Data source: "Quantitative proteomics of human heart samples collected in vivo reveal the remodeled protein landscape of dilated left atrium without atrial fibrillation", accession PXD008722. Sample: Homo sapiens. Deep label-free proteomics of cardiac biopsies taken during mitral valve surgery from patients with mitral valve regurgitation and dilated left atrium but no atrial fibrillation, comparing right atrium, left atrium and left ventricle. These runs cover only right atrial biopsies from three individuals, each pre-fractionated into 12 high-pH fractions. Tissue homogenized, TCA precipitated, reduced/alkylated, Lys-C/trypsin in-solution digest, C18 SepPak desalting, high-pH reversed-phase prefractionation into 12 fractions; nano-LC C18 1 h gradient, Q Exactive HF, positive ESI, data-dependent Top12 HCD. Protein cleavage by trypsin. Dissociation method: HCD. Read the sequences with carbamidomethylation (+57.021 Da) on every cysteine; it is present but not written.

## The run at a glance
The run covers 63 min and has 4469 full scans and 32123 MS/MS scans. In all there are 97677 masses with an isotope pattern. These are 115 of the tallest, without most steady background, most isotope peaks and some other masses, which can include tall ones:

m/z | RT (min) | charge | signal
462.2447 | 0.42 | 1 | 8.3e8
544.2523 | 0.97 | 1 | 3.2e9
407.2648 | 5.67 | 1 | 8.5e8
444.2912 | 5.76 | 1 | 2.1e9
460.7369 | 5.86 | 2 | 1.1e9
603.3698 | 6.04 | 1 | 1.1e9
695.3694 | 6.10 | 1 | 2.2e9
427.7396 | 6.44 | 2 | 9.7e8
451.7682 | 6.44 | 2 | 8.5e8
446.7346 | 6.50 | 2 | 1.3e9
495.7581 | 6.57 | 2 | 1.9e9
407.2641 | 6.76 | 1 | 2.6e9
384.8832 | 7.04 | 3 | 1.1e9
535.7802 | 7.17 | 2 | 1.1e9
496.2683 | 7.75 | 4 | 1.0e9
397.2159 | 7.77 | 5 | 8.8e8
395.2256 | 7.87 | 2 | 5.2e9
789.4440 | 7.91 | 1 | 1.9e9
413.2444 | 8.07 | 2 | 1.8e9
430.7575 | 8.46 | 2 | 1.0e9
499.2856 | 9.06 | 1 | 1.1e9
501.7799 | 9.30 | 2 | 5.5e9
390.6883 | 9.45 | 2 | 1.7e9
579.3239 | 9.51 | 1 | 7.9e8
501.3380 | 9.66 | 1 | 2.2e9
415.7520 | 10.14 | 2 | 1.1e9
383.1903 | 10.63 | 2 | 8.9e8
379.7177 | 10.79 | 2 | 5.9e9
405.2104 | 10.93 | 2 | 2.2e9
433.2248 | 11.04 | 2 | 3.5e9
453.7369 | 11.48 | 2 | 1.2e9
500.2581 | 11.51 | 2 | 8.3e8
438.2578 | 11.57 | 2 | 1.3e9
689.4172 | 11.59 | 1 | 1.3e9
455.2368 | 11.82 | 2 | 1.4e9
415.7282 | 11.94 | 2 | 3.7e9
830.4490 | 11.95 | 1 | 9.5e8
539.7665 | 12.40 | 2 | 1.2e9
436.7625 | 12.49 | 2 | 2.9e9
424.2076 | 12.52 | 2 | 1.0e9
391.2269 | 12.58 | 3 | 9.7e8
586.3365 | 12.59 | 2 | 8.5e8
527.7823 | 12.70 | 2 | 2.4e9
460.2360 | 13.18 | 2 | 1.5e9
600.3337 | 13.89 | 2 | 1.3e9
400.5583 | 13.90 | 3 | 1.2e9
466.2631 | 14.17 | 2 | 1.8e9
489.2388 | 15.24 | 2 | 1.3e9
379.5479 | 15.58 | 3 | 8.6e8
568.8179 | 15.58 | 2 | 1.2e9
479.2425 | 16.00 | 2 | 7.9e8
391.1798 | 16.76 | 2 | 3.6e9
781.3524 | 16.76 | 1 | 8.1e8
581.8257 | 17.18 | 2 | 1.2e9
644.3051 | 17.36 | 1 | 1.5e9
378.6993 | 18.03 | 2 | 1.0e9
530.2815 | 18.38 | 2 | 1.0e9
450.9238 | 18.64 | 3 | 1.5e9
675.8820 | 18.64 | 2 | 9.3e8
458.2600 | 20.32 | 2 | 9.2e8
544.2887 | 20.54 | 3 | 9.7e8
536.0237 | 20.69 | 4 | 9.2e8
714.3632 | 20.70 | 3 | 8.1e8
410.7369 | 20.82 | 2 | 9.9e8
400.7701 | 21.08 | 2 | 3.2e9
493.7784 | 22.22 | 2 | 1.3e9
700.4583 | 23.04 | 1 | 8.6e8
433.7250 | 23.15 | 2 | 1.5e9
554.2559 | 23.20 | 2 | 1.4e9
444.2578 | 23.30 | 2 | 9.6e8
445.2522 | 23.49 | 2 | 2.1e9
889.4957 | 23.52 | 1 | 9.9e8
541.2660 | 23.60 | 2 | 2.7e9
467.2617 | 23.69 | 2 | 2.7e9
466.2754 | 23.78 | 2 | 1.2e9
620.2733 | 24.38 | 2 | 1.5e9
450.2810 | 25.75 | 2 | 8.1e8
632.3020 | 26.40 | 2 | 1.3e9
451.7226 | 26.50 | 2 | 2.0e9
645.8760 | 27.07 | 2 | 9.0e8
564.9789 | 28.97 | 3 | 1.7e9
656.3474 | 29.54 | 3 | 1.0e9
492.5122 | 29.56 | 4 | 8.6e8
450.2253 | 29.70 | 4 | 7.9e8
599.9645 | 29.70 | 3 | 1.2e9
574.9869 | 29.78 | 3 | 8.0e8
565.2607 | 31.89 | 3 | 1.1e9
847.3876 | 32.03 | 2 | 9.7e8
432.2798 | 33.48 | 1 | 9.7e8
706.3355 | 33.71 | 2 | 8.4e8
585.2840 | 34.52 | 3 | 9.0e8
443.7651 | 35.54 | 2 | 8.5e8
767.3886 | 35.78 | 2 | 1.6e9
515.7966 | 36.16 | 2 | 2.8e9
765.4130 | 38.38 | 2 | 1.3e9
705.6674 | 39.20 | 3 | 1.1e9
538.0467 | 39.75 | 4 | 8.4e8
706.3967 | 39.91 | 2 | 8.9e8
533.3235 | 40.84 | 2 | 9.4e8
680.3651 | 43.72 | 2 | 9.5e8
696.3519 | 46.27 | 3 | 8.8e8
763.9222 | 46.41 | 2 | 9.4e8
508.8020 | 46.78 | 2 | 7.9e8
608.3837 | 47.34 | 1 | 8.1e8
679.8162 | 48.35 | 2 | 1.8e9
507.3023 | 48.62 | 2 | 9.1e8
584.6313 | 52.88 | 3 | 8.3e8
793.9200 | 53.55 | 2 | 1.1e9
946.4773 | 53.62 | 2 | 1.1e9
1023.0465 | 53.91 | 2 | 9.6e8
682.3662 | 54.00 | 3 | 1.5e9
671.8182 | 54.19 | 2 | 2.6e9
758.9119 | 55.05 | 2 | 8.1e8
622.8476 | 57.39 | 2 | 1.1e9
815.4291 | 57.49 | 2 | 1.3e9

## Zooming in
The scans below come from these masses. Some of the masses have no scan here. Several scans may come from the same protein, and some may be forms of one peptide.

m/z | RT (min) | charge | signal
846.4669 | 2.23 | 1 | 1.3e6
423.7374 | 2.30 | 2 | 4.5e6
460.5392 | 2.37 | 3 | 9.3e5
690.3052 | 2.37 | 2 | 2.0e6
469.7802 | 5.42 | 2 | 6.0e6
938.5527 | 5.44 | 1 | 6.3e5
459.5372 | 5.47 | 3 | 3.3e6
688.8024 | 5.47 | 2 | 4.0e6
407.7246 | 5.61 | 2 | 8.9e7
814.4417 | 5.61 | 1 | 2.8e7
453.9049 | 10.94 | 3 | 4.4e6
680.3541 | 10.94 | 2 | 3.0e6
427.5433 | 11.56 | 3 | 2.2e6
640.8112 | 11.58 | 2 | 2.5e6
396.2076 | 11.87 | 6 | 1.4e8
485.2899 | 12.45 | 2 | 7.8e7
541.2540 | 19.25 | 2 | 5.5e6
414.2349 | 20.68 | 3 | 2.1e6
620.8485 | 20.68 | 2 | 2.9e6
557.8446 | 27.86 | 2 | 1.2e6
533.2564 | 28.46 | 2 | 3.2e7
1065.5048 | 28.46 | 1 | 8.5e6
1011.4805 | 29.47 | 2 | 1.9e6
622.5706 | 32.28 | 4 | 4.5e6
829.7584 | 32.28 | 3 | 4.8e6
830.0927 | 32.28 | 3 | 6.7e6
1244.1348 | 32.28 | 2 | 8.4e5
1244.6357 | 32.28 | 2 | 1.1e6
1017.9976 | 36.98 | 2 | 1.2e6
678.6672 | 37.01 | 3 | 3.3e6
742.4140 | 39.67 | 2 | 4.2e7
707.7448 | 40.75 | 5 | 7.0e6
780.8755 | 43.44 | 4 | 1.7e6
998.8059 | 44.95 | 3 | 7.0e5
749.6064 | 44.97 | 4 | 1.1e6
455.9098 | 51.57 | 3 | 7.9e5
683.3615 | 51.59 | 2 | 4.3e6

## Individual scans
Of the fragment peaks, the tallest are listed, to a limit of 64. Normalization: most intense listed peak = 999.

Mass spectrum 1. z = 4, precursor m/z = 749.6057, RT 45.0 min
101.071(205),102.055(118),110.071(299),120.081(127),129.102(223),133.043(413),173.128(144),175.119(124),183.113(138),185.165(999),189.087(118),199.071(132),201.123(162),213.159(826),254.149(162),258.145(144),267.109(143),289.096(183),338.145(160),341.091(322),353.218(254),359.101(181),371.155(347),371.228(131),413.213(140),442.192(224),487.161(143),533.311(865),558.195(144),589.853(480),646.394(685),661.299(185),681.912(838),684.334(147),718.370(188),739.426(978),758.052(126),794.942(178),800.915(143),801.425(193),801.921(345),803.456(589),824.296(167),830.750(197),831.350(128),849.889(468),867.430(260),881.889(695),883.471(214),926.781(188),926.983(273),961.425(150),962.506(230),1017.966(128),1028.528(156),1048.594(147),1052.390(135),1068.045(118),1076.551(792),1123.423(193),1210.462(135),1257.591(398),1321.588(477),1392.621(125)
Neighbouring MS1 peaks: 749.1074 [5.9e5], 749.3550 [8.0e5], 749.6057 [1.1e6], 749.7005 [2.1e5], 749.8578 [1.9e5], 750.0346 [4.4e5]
Peak labels:
imm. Q	101.071
a1	102.055
imm. H	110.071
imm. C(cam)	133.043
y1	175.119
a2	189.087
b2-H2O	199.071
int(EH)	267.109
int(CQ)	289.096
int(AEH)	338.145
b3-H2O	359.101
b4-H2O	487.161
y10^2	533.311
b5-H2O	558.195
y11^2	589.853
y12^2	646.394
y13^2	681.912
y14^2	739.426
y15-NH3^2	794.942
y15^2	803.456
b7-H2O	824.296
y16^2	883.471
y17^2	926.983
y18^2	962.506
y10-NH3	1048.594
b9-H2O	1052.390
y20-NH3^2	1068.045
y20^2	1076.551
b10-H2O	1123.423
b11-H2O	1210.462
First choice: ESCQAEHPMASCQDALLPARELGGIPR as its M+2 isotope
Certainty: 90%
Not ruled out: none
Protein: Transforming acidic coiled-coil-containing protein 2 (TACC2, O95359)

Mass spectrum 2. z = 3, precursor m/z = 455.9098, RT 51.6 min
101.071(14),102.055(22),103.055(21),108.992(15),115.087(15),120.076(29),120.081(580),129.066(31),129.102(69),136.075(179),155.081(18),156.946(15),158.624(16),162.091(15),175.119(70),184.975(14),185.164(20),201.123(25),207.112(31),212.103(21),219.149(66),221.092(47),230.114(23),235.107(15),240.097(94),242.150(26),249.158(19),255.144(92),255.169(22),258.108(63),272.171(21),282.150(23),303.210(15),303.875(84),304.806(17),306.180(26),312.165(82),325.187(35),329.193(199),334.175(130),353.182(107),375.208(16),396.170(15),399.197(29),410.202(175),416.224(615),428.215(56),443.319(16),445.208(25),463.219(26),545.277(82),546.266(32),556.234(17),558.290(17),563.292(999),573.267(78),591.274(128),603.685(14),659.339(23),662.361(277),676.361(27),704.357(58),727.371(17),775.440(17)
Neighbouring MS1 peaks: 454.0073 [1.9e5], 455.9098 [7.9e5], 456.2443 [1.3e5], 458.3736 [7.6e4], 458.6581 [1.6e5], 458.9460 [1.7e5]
Peak labels:
imm. Q	101.071
a1	102.055
imm. F	120.081
imm. Y	136.075
int(GP)	155.081
y1	175.119
int(FS-CO)	207.112
int(GY)	221.092
a2	230.114
int(FS)	235.107
b2-H2O	240.097
int(QL)	242.150
y2-NH3	255.144
b2	258.108
y2	272.171
y5^2	282.150
y3-NH3	312.165
y3	329.193
int(LGY)	334.175
b3-H2O	353.182
y4-NH3	399.197
b4-H2O	410.202
y4	416.224
b4	428.215
y5-H2O	545.277
y5-NH3	546.266
y5	563.292
b5-H2O	573.267
b5	591.274
y6	662.361
a6	676.361
b6	704.357
y7	775.440
First choice: EQLGYIVFSGPR
Certainty: 99%
Not ruled out: none
Protein: Insulin-degrading enzyme (IDE, P14735)

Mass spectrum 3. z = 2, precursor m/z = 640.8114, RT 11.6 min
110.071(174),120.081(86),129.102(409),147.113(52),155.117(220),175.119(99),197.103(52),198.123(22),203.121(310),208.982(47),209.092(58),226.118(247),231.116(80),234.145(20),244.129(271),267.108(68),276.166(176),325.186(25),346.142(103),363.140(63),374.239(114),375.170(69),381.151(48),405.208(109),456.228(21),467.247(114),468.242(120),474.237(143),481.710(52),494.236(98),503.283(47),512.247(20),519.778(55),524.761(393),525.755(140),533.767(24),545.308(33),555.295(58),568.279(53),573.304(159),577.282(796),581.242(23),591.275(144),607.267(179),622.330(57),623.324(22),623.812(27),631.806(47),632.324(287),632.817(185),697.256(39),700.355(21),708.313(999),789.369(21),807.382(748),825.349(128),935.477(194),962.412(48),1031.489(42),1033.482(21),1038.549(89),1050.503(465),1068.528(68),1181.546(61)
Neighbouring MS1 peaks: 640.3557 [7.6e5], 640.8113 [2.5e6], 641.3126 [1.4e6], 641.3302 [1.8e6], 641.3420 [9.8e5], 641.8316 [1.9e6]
Peak labels:
y1	175.119
a2	203.121
b2	231.116
int(DK)	244.129
y2	276.166
b3	346.142
int(MDK)	375.170
y3	405.208
b4-H2O	456.228
y8^2	468.242
b4	474.237
y9^2	525.755
a5	545.308
b5-H2O	555.295
b5	573.304
y10^2	591.275
y5	607.267
prec-H2O^2	631.806
y6	708.313
y7-H2O	789.369
y7	807.382
y8	935.477
y9-NH3	1033.482
y9	1050.503
y10	1181.546
First choice: VMDKVTSDETR
Certainty: 99%
Not ruled out: none
Protein: Transforming acidic coiled-coil-containing protein 2 (TACC2, O95359)

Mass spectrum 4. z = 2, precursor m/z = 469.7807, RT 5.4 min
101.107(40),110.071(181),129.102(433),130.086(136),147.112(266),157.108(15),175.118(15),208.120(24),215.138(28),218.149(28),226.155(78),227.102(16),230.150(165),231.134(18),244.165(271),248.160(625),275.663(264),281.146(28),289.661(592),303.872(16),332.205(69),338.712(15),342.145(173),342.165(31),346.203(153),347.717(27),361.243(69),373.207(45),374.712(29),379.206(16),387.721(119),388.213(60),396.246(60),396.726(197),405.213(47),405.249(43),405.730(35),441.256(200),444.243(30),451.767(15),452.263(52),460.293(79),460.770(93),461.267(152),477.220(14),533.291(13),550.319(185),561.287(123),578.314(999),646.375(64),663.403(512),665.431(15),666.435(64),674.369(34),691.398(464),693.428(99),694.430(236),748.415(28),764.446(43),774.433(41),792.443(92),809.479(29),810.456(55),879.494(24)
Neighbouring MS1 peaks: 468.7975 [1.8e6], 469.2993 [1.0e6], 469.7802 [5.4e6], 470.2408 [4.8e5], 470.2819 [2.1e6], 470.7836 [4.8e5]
Peak labels:
imm. K	101.107
imm. H	110.071
y1-H2O	129.102
y1-NH3	130.086
y1	147.112
int(IT)	215.138
y2-H2O	230.150
y2-NH3	231.134
y2	248.160
b5-NH3^2	281.146
b5^2	289.661
b6^2	346.203
y3	361.243
b7-H2O^2	387.721
b7-NH3^2	388.213
b7^2	396.726
b4	441.256
prec-H2O^2	460.770
prec-NH3^2	461.267
a5	550.319
b5-NH3	561.287
b5	578.314
a6	663.403
b6-NH3	674.369
b6	691.398
y7-H2O	764.446
b7-H2O	774.433
b7	792.443
First choice: RIGNHITK
Certainty: 95%
Not ruled out: none
Protein: Insulin-degrading enzyme (IDE, P14735)

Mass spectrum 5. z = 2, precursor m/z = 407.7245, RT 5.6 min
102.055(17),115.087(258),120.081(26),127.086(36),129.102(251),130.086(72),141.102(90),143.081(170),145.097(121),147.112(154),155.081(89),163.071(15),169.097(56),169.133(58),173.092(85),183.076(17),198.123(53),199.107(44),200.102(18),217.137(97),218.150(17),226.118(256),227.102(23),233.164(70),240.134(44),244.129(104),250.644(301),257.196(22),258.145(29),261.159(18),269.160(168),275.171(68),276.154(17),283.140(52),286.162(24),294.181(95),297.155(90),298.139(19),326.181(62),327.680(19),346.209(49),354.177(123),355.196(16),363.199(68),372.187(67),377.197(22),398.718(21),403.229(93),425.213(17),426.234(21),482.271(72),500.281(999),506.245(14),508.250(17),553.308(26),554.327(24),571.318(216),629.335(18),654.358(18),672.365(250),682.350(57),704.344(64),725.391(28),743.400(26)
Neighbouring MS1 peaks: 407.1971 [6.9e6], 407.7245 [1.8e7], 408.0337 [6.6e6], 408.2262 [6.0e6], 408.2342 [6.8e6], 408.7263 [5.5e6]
Peak labels:
a2	115.087
int(PG-CO)	127.086
y1-H2O	129.102
y1-NH3	130.086
int(AP-CO)	141.102
b2	143.081
int(AT-CO)	145.097
y1	147.112
int(PG)	155.081
int(AP)	169.097
int(AT)	173.092
int(AGA)	200.102
y2	218.150
b3-H2O	226.118
b3	244.129
y6^2	250.644
y3-NH3	258.145
y3	275.171
int(PGAG)	283.140
y7^2	286.162
b4-H2O	297.155
y8-H2O^2	327.680
y4	346.209
int(PGAGA)	354.177
y9-H2O^2	363.199
prec-H2O^2	398.718
y5	403.229
y6	500.281
y7	571.318
y8-H2O	654.358
y8	672.365
y9-H2O	725.391
y9	743.400
First choice: AATAPGAGAK
Certainty: 99%
Not ruled out: none
Protein: Transforming acidic coiled-coil-containing protein 2 (TACC2, O95359)

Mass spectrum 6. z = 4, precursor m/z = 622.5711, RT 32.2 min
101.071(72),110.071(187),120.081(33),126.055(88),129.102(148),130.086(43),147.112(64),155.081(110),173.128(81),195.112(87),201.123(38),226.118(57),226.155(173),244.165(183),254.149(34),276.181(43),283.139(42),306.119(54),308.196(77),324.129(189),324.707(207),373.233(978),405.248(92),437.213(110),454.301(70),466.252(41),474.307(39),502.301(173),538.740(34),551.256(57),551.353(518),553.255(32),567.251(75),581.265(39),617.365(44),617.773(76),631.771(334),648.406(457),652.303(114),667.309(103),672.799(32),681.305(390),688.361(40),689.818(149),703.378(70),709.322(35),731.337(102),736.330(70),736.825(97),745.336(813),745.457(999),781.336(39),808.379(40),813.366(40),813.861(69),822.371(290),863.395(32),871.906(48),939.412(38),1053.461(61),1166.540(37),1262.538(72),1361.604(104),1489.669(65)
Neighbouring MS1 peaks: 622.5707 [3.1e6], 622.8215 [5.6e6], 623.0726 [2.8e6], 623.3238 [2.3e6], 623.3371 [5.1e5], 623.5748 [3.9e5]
Peak labels:
imm. Q	101.071
imm. H	110.071
y1-H2O	129.102
y1-NH3	130.086
y1	147.112
int(PG)	155.081
int(PP)	195.112
int(QP)	226.118
y2-H2O	226.155
y2	244.165
int(PGV)	254.149
y5^2	276.181
int(QPG)	283.139
b3-H2O	306.119
int(PPL)	308.196
b3	324.129
y6^2	324.707
y7^2	373.233
int(PPPL)	405.248
b4	437.213
y4	454.301
int(PPPPL)	502.301
b5	551.256
y5	551.353
b10^2	567.251
b11^2	631.771
y6	648.406
b6	652.303
b12^2	681.305
b13-H2O^2	736.330
b13-NH3^2	736.825
b13^2	745.336
y7	745.457
b15-H2O^2	813.366
b15-NH3^2	813.861
b15^2	822.371
b16-NH3^2	863.395
b16^2	871.906
b11	1262.538
b12	1361.604
b13	1489.669
First choice: GEHLNTEQSHEVQPGVPPPPLPK
Certainty: 99%
Not ruled out: none
Protein: Transforming acidic coiled-coil-containing protein 2 (TACC2, O95359)

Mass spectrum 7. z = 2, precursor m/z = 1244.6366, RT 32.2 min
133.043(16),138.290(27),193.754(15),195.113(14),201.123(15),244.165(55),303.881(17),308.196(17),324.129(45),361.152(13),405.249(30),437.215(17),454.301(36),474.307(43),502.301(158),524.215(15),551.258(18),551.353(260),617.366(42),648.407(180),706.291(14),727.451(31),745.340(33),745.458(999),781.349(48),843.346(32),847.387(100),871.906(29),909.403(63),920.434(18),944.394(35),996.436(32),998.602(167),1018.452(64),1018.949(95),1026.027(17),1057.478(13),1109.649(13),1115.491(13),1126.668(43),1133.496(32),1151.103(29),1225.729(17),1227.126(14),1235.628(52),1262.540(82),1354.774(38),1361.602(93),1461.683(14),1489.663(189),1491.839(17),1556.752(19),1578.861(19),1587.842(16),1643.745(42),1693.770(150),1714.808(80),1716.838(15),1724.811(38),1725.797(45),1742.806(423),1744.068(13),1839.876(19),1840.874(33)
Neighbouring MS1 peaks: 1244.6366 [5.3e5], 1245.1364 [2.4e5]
Peak labels:
int(PP)	195.113
y2	244.165
int(PPL)	308.196
b3	324.129
int(PPPL)	405.249
b4	437.215
y4	454.301
int(PPPPL)	502.301
b5	551.258
y5	551.353
y6	648.407
b13^2	745.340
y7	745.458
b7	781.349
b16^2	871.906
b8	909.403
b17^2	920.434
b9	996.436
y10	998.602
y19^2	1026.027
b10-H2O	1115.491
y11	1126.668
b10	1133.496
y21^2	1151.103
y12	1225.729
prec-NH3^2	1235.628
b11	1262.540
y13	1354.774
b12	1361.602
b13	1489.663
y14	1491.839
y15	1578.861
b15	1643.745
a16	1714.808
b16-H2O	1724.811
b16-NH3	1725.797
b16	1742.806
b17	1839.876
b17 iso1	1840.874
First choice: GEHLNTEQSHEVQPGVPPPPLPK as its M+1 isotope
Certainty: 99%
Not ruled out: none
Protein: Transforming acidic coiled-coil-containing protein 2 (TACC2, O95359)

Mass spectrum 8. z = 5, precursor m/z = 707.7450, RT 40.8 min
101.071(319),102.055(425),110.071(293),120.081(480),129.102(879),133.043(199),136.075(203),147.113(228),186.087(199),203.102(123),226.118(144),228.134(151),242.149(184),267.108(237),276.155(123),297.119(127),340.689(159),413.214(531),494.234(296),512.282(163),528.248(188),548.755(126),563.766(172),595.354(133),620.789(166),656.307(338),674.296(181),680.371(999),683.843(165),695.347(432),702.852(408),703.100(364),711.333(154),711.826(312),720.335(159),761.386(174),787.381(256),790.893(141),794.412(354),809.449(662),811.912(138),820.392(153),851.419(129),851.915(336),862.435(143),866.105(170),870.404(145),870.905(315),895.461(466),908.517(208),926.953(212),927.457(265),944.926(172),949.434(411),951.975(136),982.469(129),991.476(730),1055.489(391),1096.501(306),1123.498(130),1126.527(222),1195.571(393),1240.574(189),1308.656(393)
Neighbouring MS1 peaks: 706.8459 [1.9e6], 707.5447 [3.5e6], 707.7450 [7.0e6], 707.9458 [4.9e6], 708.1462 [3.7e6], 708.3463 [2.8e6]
Peak labels:
imm. Q	101.071
imm. E	102.055
imm. H	110.071
imm. F	120.081
y1-H2O	129.102
imm. C(cam)	133.043
y1	147.113
int(AN)	186.087
b2	228.134
int(LQ)	242.149
int(EH)	267.108
y2	276.155
y6^2	340.689
y3	413.214
b4	494.234
y4	512.282
y9^2	528.248
b10^2	548.755
y10^2	563.766
y11^2	620.789
y12^2	656.307
y6	680.371
y13-H2O^2	711.333
y13-NH3^2	711.826
y13^2	720.335
y7	794.412
b15^2	811.912
b8	820.392
b16^2	862.435
y8	895.461
b17^2	926.953
b17^2 iso1	927.457
b9	949.434
b18-H2O^2	982.469
b18^2	991.476
y9	1055.489
b10	1096.501
y10	1126.527
b11	1195.571
y11	1240.574
b12	1308.656
First choice: VQEHPASAEFVLKGETEELQANACTNPAVHEK as its M+1 isotope
Certainty: 99%
Not ruled out: none
Protein: Ubiquinone biosynthesis O-methyltransferase, mitochondrial (COQ3, Q9NZJ6)

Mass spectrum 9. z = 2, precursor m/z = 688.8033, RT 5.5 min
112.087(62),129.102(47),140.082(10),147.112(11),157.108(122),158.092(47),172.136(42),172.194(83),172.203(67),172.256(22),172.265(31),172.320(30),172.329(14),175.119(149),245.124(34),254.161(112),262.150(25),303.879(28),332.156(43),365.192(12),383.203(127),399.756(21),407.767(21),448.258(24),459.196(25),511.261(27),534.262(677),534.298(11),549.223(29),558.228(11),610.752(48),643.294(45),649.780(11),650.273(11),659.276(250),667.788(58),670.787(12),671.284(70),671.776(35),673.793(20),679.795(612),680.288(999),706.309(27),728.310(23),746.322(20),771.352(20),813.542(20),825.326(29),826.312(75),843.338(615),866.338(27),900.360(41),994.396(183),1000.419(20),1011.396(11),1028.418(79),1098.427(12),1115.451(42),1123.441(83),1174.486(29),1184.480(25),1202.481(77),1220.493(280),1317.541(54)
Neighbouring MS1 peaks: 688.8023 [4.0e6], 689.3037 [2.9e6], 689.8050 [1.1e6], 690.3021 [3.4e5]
Peak labels:
imm. R-NH3	112.087
y1-H2O	157.108
y1-NH3	158.092
y1	175.119
y2-NH3	245.124
b2	254.161
y2	262.150
y3-NH3	332.156
b3-H2O	365.192
b3	383.203
b5	511.261
y5	534.262
b11-H2O^2	549.223
b11^2	558.228
y12^2	610.752
a6	643.294
b6	671.284
prec-H2O^2	679.795
prec-NH3^2	680.288
y7	706.309
b7	728.310
b8-H2O	825.326
b8-NH3	826.312
b8	843.338
y8	866.338
b9	900.360
y10	994.396
a10	1000.419
b10-NH3	1011.396
b10	1028.418
b11-NH3	1098.427
b11	1115.451
y11	1123.441
a12	1174.486
b12-H2O	1184.480
b12	1202.481
y12	1220.493
First choice: RPEGACGDGQSSR
Certainty: 99%
Not ruled out: none
Protein: Transforming acidic coiled-coil-containing protein 2 (TACC2, O95359)

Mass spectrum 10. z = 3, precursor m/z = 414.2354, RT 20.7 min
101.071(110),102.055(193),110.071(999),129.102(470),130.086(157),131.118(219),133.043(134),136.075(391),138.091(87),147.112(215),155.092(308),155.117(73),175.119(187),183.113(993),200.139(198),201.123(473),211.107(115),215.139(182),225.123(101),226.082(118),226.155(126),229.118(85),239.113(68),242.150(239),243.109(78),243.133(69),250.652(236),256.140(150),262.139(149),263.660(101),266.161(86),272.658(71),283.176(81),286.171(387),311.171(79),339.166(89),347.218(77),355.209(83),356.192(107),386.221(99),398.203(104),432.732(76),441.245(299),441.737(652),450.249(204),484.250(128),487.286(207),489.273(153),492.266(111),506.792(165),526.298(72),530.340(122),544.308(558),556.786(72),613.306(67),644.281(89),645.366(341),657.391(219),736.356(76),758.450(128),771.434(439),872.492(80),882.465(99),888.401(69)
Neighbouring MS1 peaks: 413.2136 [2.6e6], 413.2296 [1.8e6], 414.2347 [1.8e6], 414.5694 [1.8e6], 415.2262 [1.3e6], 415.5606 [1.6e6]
Peak labels:
imm. Q	101.071
a1	102.055
y1-H2O	129.102
y1-NH3	130.086
y1	147.112
a2	201.123
b2-H2O	211.107
b2	229.118
y2	262.139
y5^2	272.658
int(GPK)	283.176
int(LQN)	356.192
y7^2	386.221
int(GPKD)	398.203
y8-H2O^2	441.245
y8-NH3^2	441.737
y8^2	450.249
y4	487.286
y9^2	506.792
y5-H2O	526.298
y5	544.308
y6	657.391
y7	771.434
y8-NH3	882.465
First choice: EVLQNLGPKDK
Certainty: 99%
Not ruled out: none
Protein: Isoform LCRMP-4 of Dihydropyrimidinase-related protein 3 (DPYSL3, Q14195-2)

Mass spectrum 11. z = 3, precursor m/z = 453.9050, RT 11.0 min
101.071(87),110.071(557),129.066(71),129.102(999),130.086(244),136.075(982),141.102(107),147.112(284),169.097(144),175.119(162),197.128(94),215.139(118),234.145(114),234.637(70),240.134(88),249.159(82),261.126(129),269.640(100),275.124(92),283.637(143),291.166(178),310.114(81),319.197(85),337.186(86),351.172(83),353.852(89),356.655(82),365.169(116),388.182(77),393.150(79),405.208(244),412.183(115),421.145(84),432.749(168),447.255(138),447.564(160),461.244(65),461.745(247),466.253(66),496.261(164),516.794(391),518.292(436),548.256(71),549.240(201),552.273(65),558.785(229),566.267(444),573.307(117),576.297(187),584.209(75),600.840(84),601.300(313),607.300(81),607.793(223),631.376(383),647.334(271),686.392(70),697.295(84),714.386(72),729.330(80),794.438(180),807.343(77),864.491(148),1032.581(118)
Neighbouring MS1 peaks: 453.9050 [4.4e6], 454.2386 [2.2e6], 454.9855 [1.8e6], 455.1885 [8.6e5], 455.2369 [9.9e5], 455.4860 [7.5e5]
Peak labels:
imm. Q	101.071
imm. H	110.071
y1-H2O	129.102
y1-NH3	130.086
imm. Y	136.075
y1	147.112
y2	234.145
b2-NH3	240.134
b5-NH3^2	275.124
b5^2	283.637
y3	291.166
int(GDH)	310.114
b6-NH3^2	356.655
b6^2	365.169
y4-NH3	388.182
y4	405.208
b4-NH3	412.183
y8^2	466.253
y5	518.292
b5-H2O	548.256
b5-NH3	549.240
y10^2	552.273
b5	566.267
b11^2	607.300
y11-NH3^2	607.793
y6	631.376
b6	729.330
y7	794.438
First choice: KQGDHYILNGSK
Certainty: 99%
Not ruled out: none
Protein: Isobutyryl-CoA dehydrogenase, mitochondrial (ACAD8, Q9UKU7)

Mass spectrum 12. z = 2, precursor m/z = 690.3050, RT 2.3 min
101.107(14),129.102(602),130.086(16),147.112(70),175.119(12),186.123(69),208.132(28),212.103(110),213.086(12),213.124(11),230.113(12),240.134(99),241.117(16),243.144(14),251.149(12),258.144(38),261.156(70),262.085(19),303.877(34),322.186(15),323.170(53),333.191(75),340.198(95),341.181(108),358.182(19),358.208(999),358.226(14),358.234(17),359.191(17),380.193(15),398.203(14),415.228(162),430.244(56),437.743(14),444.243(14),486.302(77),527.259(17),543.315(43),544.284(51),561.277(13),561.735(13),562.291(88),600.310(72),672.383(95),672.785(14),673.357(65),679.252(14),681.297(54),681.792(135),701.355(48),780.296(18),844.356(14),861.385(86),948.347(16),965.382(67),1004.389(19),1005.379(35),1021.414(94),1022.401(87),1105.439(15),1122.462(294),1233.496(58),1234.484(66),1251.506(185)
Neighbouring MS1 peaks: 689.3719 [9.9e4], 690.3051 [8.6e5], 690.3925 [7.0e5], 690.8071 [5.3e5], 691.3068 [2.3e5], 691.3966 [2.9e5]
Peak labels:
a1	101.107
y1-H2O	129.102
y1-NH3	130.086
y1	147.112
int(PN)	212.103
b2-H2O	240.134
b2-NH3	241.117
y2-H2O	243.144
b2	258.144
y2	261.156
int(TC)	262.085
y3-H2O	340.198
b3-H2O	341.181
y3	358.208
b3	359.191
y4-NH3	398.203
y4	415.228
y10^2	561.735
y6	600.310
b5	679.252
prec-H2O^2	681.297
prec-NH3^2	681.792
y7	701.355
b6	780.296
y8-NH3	844.356
y8	861.385
b8-NH3	948.347
b8	965.382
b9-H2O	1004.389
b9-NH3	1005.379
y9	1021.414
b9	1022.401
y10-NH3	1105.439
y10	1122.462
b11	1233.496
y11-NH3	1234.484
y11	1251.506
First choice: KETCCTGQGPNK
Certainty: 99%
Not ruled out: none
Protein: Transforming acidic coiled-coil-containing protein 2 (TACC2, O95359)

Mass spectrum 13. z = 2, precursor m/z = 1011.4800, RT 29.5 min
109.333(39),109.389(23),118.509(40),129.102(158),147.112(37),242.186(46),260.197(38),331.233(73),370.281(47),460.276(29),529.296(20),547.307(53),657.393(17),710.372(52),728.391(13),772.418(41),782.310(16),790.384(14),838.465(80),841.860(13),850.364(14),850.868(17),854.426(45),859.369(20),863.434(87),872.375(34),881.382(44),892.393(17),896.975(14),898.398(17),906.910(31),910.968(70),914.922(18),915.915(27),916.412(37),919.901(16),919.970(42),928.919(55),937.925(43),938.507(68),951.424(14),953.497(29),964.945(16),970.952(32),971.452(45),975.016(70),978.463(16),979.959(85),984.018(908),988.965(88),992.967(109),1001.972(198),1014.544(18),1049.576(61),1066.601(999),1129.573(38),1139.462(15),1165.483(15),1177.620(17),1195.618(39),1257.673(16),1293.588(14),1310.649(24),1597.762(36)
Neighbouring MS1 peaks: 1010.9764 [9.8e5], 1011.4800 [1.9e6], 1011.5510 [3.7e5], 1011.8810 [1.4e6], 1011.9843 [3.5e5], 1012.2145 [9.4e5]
Peak labels: none
First choice: none found

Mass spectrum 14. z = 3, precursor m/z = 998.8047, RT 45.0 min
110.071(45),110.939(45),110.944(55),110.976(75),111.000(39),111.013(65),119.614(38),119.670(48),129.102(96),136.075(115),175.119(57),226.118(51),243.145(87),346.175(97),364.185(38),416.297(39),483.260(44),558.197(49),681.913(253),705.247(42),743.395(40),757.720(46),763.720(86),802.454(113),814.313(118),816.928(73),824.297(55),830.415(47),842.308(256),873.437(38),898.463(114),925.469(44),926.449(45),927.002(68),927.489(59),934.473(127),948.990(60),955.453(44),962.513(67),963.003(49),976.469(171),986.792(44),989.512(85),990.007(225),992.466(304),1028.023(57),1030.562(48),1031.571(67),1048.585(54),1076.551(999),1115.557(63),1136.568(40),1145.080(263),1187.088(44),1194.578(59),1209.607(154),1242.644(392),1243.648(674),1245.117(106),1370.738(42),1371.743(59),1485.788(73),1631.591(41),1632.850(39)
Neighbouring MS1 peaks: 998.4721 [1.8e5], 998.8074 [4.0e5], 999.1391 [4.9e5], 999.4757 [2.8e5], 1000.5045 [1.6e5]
Peak labels:
imm. H	110.071
y1	175.119
b5-H2O	558.197
y13^2	681.913
b6	705.247
a7	814.313
b7-H2O	824.297
b7	842.308
y25^3	926.449
y26^3	955.453
y18^2	962.513
prec-H2O^3	992.466
y19^2	1028.023
y10-NH3	1048.585
y20^2	1076.551
y21-NH3^2	1136.568
y21^2	1145.080
y22^2	1209.607
y23^2	1245.117
b14	1631.591
First choice: ESCQAEHPMASCQDALLPARELGGIPR as its M+1 isotope
Certainty: 90%
Not ruled out: none
Protein: Transforming acidic coiled-coil-containing protein 2 (TACC2, O95359)

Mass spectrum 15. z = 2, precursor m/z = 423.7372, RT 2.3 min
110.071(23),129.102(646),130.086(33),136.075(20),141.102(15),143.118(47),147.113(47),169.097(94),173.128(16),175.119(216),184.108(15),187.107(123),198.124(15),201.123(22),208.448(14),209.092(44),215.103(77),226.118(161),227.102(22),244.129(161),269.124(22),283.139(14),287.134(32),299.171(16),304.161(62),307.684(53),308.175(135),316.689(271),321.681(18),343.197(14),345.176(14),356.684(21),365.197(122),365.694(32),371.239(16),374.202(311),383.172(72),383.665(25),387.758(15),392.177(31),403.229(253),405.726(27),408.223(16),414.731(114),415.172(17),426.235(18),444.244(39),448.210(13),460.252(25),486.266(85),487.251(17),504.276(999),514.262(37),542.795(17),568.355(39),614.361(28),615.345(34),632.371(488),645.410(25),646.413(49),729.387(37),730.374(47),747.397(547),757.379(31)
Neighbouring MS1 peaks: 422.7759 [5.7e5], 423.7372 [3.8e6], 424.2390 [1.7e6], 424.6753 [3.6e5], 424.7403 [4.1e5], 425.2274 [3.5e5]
Peak labels:
int(TV-CO)	173.128
y1	175.119
a2	187.107
int(TV)	201.123
b2	215.103
y4-NH3^2	244.129
y2-NH3	287.134
y2	304.161
y5-H2O^2	307.684
y5-NH3^2	308.175
y5^2	316.689
b3	343.197
int(DKT)	345.176
y6-H2O^2	365.197
y6^2	374.202
y3	403.229
prec-H2O^2	414.731
b4-H2O	426.235
b4	444.244
y4-H2O	486.266
y4-NH3	487.251
y4	504.276
y5-H2O	614.361
y5-NH3	615.345
y5	632.371
y6-H2O	729.387
y6-NH3	730.374
y6	747.397
First choice: VDKTVER
Certainty: 99%
Not ruled out: none
Protein: Immunoglobulin heavy constant gamma 2 (IGHG2, P01859)

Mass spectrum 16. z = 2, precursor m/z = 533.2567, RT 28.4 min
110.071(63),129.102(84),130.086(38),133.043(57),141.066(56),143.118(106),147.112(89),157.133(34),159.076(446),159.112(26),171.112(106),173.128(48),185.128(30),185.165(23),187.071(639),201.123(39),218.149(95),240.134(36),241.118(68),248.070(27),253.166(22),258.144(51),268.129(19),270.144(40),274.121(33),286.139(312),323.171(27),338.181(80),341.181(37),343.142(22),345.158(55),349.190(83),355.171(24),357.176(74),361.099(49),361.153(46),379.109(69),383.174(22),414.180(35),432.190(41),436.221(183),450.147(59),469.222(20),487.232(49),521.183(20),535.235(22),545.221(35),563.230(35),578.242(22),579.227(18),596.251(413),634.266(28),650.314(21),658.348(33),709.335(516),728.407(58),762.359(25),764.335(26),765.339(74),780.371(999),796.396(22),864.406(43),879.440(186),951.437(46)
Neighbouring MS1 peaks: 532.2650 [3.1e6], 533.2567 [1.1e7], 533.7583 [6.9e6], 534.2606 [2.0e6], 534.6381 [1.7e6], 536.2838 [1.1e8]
Peak labels:
y1-H2O	129.102
y1-NH3	130.086
imm. C(cam)	133.043
int(AV-CO)	143.118
y1	147.112
int(AL-CO)	157.133
a2	159.076
int(AV)	171.112
int(AL)	185.128
b2	187.071
y2-NH3	201.123
y2	218.149
int(CS)	248.070
a3	258.144
b3-H2O	268.129
int(LC)	274.121
b3	286.139
int(LCS-H2O)	343.142
int(ALC)	345.158
y3	349.190
y6^2	355.171
b4	357.176
int(CSM-H2O)	361.099
int(LCS)	361.153
int(CSM)	379.109
int(ALCS)	432.190
y4	436.221
int(CSMA)	450.147
y5-H2O	578.242
y5-NH3	579.227
y5	596.251
y6	709.335
y7-H2O	762.359
y7	780.371
y8	879.440
First choice: DAVALCSMAK
Certainty: 99%
Not ruled out: none
Protein: Isobutyryl-CoA dehydrogenase, mitochondrial (ACAD8, Q9UKU7)

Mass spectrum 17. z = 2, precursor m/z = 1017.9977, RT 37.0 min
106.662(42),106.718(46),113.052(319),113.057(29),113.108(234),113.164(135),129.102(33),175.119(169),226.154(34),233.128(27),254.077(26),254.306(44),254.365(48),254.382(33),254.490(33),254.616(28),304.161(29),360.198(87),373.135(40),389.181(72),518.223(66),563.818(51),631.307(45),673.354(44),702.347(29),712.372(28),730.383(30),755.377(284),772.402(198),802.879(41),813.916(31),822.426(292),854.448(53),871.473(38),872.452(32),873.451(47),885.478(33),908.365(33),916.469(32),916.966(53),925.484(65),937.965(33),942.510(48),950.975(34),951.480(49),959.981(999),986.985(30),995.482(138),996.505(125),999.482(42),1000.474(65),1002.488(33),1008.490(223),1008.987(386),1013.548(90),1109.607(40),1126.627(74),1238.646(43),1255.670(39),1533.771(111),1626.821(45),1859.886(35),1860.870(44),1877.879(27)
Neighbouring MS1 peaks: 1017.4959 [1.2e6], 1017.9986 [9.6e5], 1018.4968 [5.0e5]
Peak labels:
y1	175.119
y2	304.161
b4-H2O	373.135
int(PYQ)	389.181
int(PYQE)	518.223
y11^2	563.818
int(PYQEI)	631.307
int(PYQEIA)	702.347
y7-NH3	755.377
y7	772.402
y15-NH3^2	813.916
y15^2	822.426
y8-NH3	854.448
y8	871.473
b8	908.365
y17^2	916.469
y17^2 iso1	916.966
y9-NH3	925.484
y9	942.510
y18-H2O^2	950.975
y18-NH3^2	951.480
y18^2	959.981
prec-H2O^2	1008.490
prec-NH3^2	1008.987
y10	1013.548
y11-NH3	1109.607
y11	1126.627
y12-NH3	1238.646
y12	1255.670
y15-NH3	1626.821
b18	1859.886
First choice: DSSTPYQEIAAVPSAGRER as its M+1 isotope
Certainty: 99%
Not ruled out: none
Protein: Transforming acidic coiled-coil-containing protein 2 (TACC2, O95359)

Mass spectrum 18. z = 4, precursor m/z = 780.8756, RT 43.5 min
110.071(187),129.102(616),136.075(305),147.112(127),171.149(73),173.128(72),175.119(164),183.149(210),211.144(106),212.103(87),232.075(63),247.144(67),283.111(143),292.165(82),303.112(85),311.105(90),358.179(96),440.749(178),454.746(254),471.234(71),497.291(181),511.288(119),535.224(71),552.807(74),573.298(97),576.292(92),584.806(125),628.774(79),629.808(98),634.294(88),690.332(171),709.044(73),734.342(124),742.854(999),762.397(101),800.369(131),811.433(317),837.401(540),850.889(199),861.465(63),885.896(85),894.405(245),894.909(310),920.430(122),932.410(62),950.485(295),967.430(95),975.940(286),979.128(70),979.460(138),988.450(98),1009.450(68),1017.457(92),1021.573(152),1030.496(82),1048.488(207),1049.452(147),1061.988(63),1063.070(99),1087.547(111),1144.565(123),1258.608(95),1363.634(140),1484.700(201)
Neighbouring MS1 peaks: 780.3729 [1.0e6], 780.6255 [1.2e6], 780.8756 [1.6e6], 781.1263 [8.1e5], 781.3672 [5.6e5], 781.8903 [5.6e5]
Peak labels:
imm. H	110.071
imm. Y	136.075
y1	175.119
int(PI-CO)	183.149
int(PI)	211.144
int(M[Oxidation]Y-CO)	283.111
b2	292.165
int(M[Oxidation]Y)	311.105
int(PIM[Oxidation])	358.179
b7^2	454.746
b8^2	511.288
int(PENGH)	535.224
y4	576.292
b9^2	584.806
y10^2	629.808
y5	690.332
y12-NH3^2	734.342
y12^2	742.854
y13^2	800.369
b6	811.433
y6	837.401
y14^2	850.889
y15-NH3^2	885.896
y15^2	894.405
y15^2 iso1	894.909
y7	950.485
y16-NH3^2	967.430
y16^2	975.940
y17-CH4SO^2	1017.457
b8	1021.573
y17^2	1049.452
y8	1087.547
y9	1144.565
y10	1258.608
y12	1484.700
First choice: KYKVEYPIM[Oxidation]YSTDPENGHIFNCIQR as its M+2 isotope
Certainty: 99%
Not ruled out: none
Protein: Glutathione S-transferase 3, mitochondrial (MGST3, O14880)

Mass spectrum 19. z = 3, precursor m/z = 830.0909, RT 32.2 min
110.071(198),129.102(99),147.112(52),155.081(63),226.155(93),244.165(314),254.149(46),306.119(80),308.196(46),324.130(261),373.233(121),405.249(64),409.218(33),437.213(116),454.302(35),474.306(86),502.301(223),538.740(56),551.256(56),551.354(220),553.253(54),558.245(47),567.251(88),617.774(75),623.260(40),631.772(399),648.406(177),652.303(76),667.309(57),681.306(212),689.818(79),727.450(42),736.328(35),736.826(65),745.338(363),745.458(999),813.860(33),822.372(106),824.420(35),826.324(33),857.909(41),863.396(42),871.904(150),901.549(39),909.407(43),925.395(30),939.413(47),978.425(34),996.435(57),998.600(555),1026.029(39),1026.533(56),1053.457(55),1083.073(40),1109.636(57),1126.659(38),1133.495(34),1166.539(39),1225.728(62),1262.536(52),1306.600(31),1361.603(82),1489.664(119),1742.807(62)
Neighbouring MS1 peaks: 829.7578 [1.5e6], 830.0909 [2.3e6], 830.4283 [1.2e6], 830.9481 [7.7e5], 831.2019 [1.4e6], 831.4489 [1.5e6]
Peak labels:
imm. H	110.071
y1-H2O	129.102
y1	147.112
int(PG)	155.081
y2-H2O	226.155
y2	244.165
int(PGV)	254.149
b3-H2O	306.119
int(PPL)	308.196
b3	324.130
y7^2	373.233
int(PPPL)	405.249
a4	409.218
b4	437.213
y4	454.302
int(PPPPL)	502.301
b5	551.256
y5	551.354
b10-H2O^2	558.245
b10^2	567.251
b11-NH3^2	623.260
b11^2	631.772
y6	648.406
b6	652.303
b12^2	681.306
b13-H2O^2	736.328
b13-NH3^2	736.826
b13^2	745.338
y7	745.458
b15-NH3^2	813.860
b15^2	822.372
b16-NH3^2	863.396
b16^2	871.904
y9	901.549
b8	909.407
b9-H2O	978.425
b9	996.435
y10	998.600
y19^2	1026.029
y19^2 iso1	1026.533
y11-NH3	1109.636
y11	1126.659
b10	1133.495
y12	1225.728
b11	1262.536
b12	1361.603
b13	1489.664
b16	1742.807
First choice: GEHLNTEQSHEVQPGVPPPPLPK as its M+1 isotope
Certainty: 99%
Not ruled out: none
Protein: Transforming acidic coiled-coil-containing protein 2 (TACC2, O95359)

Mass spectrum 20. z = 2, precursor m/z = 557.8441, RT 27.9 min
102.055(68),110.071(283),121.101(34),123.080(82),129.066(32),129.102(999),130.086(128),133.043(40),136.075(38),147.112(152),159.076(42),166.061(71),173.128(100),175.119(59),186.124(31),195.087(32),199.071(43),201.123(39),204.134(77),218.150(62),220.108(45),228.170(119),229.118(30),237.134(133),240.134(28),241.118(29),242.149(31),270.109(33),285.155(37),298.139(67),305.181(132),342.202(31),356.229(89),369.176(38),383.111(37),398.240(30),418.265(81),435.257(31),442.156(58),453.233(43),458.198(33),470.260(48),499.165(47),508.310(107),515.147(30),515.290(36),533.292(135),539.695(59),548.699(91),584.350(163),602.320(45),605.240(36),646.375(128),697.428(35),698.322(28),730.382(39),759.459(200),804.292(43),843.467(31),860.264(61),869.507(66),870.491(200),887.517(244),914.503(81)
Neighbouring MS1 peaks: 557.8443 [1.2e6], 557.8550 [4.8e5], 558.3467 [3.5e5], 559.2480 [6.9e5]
Peak labels:
y1-H2O	129.102
y1-NH3	130.086
y1	147.112
y2-H2O	186.124
y2	204.134
b2	228.170
y3	305.181
int(LID)	342.202
b3	356.229
y4	418.265
y8-H2O^2	435.257
int(QLID)	470.260
y9^2	508.310
y5	533.292
y6	646.375
b6	697.428
y7	759.459
y8-H2O	869.507
y8-NH3	870.491
y8	887.517
First choice: VKQLIDITGK
Certainty: 99%
Not ruled out: none
Protein: Ubiquitin-associated protein 2-like (UBAP2L, Q14157)

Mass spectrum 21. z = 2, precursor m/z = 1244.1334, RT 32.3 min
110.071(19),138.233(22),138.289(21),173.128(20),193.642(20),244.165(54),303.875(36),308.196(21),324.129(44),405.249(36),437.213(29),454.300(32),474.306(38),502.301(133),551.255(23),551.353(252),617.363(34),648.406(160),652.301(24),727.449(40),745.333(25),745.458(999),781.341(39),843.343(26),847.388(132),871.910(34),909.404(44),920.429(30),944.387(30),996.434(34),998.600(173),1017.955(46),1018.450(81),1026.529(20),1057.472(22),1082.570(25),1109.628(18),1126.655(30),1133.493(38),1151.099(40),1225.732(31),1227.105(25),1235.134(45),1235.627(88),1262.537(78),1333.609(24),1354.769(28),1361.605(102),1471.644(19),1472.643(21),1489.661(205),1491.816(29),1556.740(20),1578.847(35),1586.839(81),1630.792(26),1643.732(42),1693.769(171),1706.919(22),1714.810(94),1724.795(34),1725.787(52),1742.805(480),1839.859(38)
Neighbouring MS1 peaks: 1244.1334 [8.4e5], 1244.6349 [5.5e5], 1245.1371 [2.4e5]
The same neutral mass as scan 6, in a different charge state and at about the same time. The peaks in common include scan 6's b13, b13^2, b16^2, y2, y4, y5, y6 and y7.
Peak labels:
imm. H	110.071
y2	244.165
int(PPL)	308.196
b3	324.129
int(PPPL)	405.249
b4	437.213
y4	454.300
int(PPPPL)	502.301
b5	551.255
y5	551.353
y6	648.406
b6	652.301
b13^2	745.333
y7	745.458
b7	781.341
b16^2	871.910
b8	909.404
b17^2	920.429
b9	996.434
y10	998.600
y20^2	1082.570
y11-NH3	1109.628
y11	1126.655
b10	1133.493
y21^2	1151.099
y12	1225.732
prec-H2O^2	1235.134
prec-NH3^2	1235.627
b11	1262.537
a12	1333.609
y13	1354.769
b12	1361.605
b13-H2O	1471.644
b13-NH3	1472.643
b13	1489.661
y14	1491.816
y15	1578.847
b15	1643.732
y16	1706.919
a16	1714.810
b16-H2O	1724.795
b16-NH3	1725.787
b16	1742.805
b17	1839.859
First choice: GEHLNTEQSHEVQPGVPPPPLPK
Certainty: 99%
Not ruled out: none
Protein: Transforming acidic coiled-coil-containing protein 2 (TACC2, O95359)

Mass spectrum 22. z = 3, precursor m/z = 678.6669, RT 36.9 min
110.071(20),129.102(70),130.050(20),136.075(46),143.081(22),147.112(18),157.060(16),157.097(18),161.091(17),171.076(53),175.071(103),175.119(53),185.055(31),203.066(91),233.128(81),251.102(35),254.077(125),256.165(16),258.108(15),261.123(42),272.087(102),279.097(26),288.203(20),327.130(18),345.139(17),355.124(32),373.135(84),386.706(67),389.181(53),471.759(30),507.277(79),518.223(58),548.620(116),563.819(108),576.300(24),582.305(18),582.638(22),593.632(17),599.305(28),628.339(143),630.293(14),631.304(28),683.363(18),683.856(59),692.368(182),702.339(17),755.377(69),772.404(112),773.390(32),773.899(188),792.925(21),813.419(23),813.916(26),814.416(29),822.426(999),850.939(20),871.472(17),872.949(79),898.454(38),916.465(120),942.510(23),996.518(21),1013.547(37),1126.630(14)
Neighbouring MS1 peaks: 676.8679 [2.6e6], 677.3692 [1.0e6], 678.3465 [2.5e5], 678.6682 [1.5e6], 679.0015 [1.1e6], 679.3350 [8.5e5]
Peak labels:
imm. Y	136.075
int(AA)	143.081
a2	175.071
y1	175.119
b2-H2O	185.055
b2	203.066
int(PY-CO)	233.128
int(IAA)	256.165
int(QE)	258.108
int(PY)	261.123
b3-H2O	272.087
b4-H2O	373.135
y7^2	386.706
int(PYQ)	389.181
y9^2	471.759
y10^2	507.277
int(PYQE)	518.223
y11^2	563.819
y16^3	582.305
y16^3 iso1	582.638
y12^2	628.339
int(PYQEI)	631.304
y13-H2O^2	683.363
y13-NH3^2	683.856
y13^2	692.368
int(PYQEIA)	702.339
y7-NH3	755.377
y7	772.404
y14^2	773.899
y15-H2O^2	813.419
y15-NH3^2	813.916
y15-NH3^2 iso1	814.416
y15^2	822.426
y8	871.472
y16^2	872.949
y17^2	916.465
y9	942.510
y10-NH3	996.518
y10	1013.547
y11	1126.630
First choice: DSSTPYQEIAAVPSAGRER
Certainty: 99%
Not ruled out: none
Protein: Transforming acidic coiled-coil-containing protein 2 (TACC2, O95359)

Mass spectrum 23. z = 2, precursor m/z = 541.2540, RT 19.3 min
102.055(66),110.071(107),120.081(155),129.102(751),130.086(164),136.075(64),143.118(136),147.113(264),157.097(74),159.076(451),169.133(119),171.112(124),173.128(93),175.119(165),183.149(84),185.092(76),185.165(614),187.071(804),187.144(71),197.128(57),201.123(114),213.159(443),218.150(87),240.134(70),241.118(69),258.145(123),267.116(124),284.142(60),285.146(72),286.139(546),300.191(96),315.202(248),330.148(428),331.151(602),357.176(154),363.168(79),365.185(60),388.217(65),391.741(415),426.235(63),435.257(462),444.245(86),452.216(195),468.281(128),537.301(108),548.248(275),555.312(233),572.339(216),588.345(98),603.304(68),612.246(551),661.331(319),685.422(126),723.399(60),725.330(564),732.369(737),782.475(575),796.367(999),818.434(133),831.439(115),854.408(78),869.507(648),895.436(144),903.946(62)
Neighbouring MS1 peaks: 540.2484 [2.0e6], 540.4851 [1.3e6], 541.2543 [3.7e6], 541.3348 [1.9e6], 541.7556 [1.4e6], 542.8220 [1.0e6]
Against scan 16, this peptide measures about 15.99 Da heavier. Recurring here: that scan's b2, b3, b4, y1 and y2. Shifted by that mass, divided by the ion's charge: scan 16's y3 to 365.185, y4 to 452.216, y5 to 612.246, y6 to 725.330, y6^2 to 363.168.
Peak labels:
y1-H2O	129.102
y1-NH3	130.086
y1	147.113
a2	159.076
b2	187.071
y2-NH3	201.123
y2	218.150
a3	258.145
b3	286.139
b4	357.176
y6^2	363.168
y3	365.185
y4-CH4SO	388.217
y4	452.216
y5-CH4SO	548.248
y5	612.246
y6-CH4SO	661.331
y6	725.330
y7-CH4SO	732.369
y7	796.367
y8-CH4SO	831.439
y8	895.436
First choice: DAVALCSM[Oxidation]AK
Certainty: 99%
Not ruled out: none
Protein: Isobutyryl-CoA dehydrogenase, mitochondrial (ACAD8, Q9UKU7)

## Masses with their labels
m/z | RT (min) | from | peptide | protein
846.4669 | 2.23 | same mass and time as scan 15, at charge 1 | VDKTVER | IGHG2
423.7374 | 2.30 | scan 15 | VDKTVER | IGHG2
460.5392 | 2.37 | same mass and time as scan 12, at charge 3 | KETCCTGQGPNK | TACC2
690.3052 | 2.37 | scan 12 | KETCCTGQGPNK | TACC2
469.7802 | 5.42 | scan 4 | RIGNHITK | IDE
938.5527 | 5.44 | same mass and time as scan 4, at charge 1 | RIGNHITK | IDE
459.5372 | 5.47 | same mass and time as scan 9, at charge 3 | RPEGACGDGQSSR | TACC2
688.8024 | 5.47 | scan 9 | RPEGACGDGQSSR | TACC2
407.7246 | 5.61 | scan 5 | AATAPGAGAK | TACC2
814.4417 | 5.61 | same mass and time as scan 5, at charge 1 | AATAPGAGAK | TACC2
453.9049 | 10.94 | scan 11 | KQGDHYILNGSK | ACAD8
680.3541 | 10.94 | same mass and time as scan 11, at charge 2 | KQGDHYILNGSK | ACAD8
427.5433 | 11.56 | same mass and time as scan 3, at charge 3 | VMDKVTSDETR | TACC2
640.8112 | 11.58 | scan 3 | VMDKVTSDETR | TACC2
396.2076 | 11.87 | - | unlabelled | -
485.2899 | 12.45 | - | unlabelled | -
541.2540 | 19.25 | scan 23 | DAVALCSM[Oxidation]AK | ACAD8
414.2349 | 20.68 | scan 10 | EVLQNLGPKDK | DPYSL3
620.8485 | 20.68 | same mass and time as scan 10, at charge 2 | EVLQNLGPKDK | DPYSL3
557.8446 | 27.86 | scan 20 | VKQLIDITGK | UBAP2L
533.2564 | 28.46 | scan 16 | DAVALCSMAK | ACAD8
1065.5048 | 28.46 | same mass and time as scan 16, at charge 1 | DAVALCSMAK | ACAD8
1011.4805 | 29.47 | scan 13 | unlabelled | -
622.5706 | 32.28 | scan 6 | GEHLNTEQSHEVQPGVPPPPLPK | TACC2
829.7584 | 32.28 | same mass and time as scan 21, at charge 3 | GEHLNTEQSHEVQPGVPPPPLPK | TACC2
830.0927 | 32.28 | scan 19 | GEHLNTEQSHEVQPGVPPPPLPK as its M+1 isotope | TACC2
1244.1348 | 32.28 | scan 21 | GEHLNTEQSHEVQPGVPPPPLPK | TACC2
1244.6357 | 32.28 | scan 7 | GEHLNTEQSHEVQPGVPPPPLPK as its M+1 isotope | TACC2
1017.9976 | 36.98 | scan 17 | DSSTPYQEIAAVPSAGRER as its M+1 isotope | TACC2
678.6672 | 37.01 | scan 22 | DSSTPYQEIAAVPSAGRER | TACC2
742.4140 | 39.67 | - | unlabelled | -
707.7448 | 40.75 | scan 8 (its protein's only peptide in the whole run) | VQEHPASAEFVLKGETEELQANACTNPAVHEK as its M+1 isotope | COQ3 (rests on one peptide)
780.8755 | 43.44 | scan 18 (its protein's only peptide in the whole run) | KYKVEYPIM[Oxidation]YSTDPENGHIFNCIQR as its M+2 isotope | MGST3 (rests on one peptide)
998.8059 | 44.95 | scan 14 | ESCQAEHPMASCQDALLPARELGGIPR as its M+1 isotope | TACC2
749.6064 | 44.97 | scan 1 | ESCQAEHPMASCQDALLPARELGGIPR as its M+2 isotope | TACC2
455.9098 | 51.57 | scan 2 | EQLGYIVFSGPR | IDE
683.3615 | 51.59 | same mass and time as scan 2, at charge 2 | EQLGYIVFSGPR | IDE

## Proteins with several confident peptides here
- Scans 1, 3, 5, 6, 7, 9, 12, 14, 17, 19, 21 and 22: 7 peptides of Transforming acidic coiled-coil-containing protein 2 (TACC2, O95359). These scans cover residues 159-177, 498-520, 948-960, 981-992, 1179-1205, 1347-1356 and 1841-1851 of its 2948 residues.
- Scans 2 and 4: 2 peptides of Insulin-degrading enzyme (IDE, P14735). These scans cover residues 49-56 and 827-838 of its 1019 residues.
- Scans 11, 16 and 23: 2 peptides of Isobutyryl-CoA dehydrogenase, mitochondrial (ACAD8, Q9UKU7). These scans cover residues 178-189 and 346-355 of its 415 residues.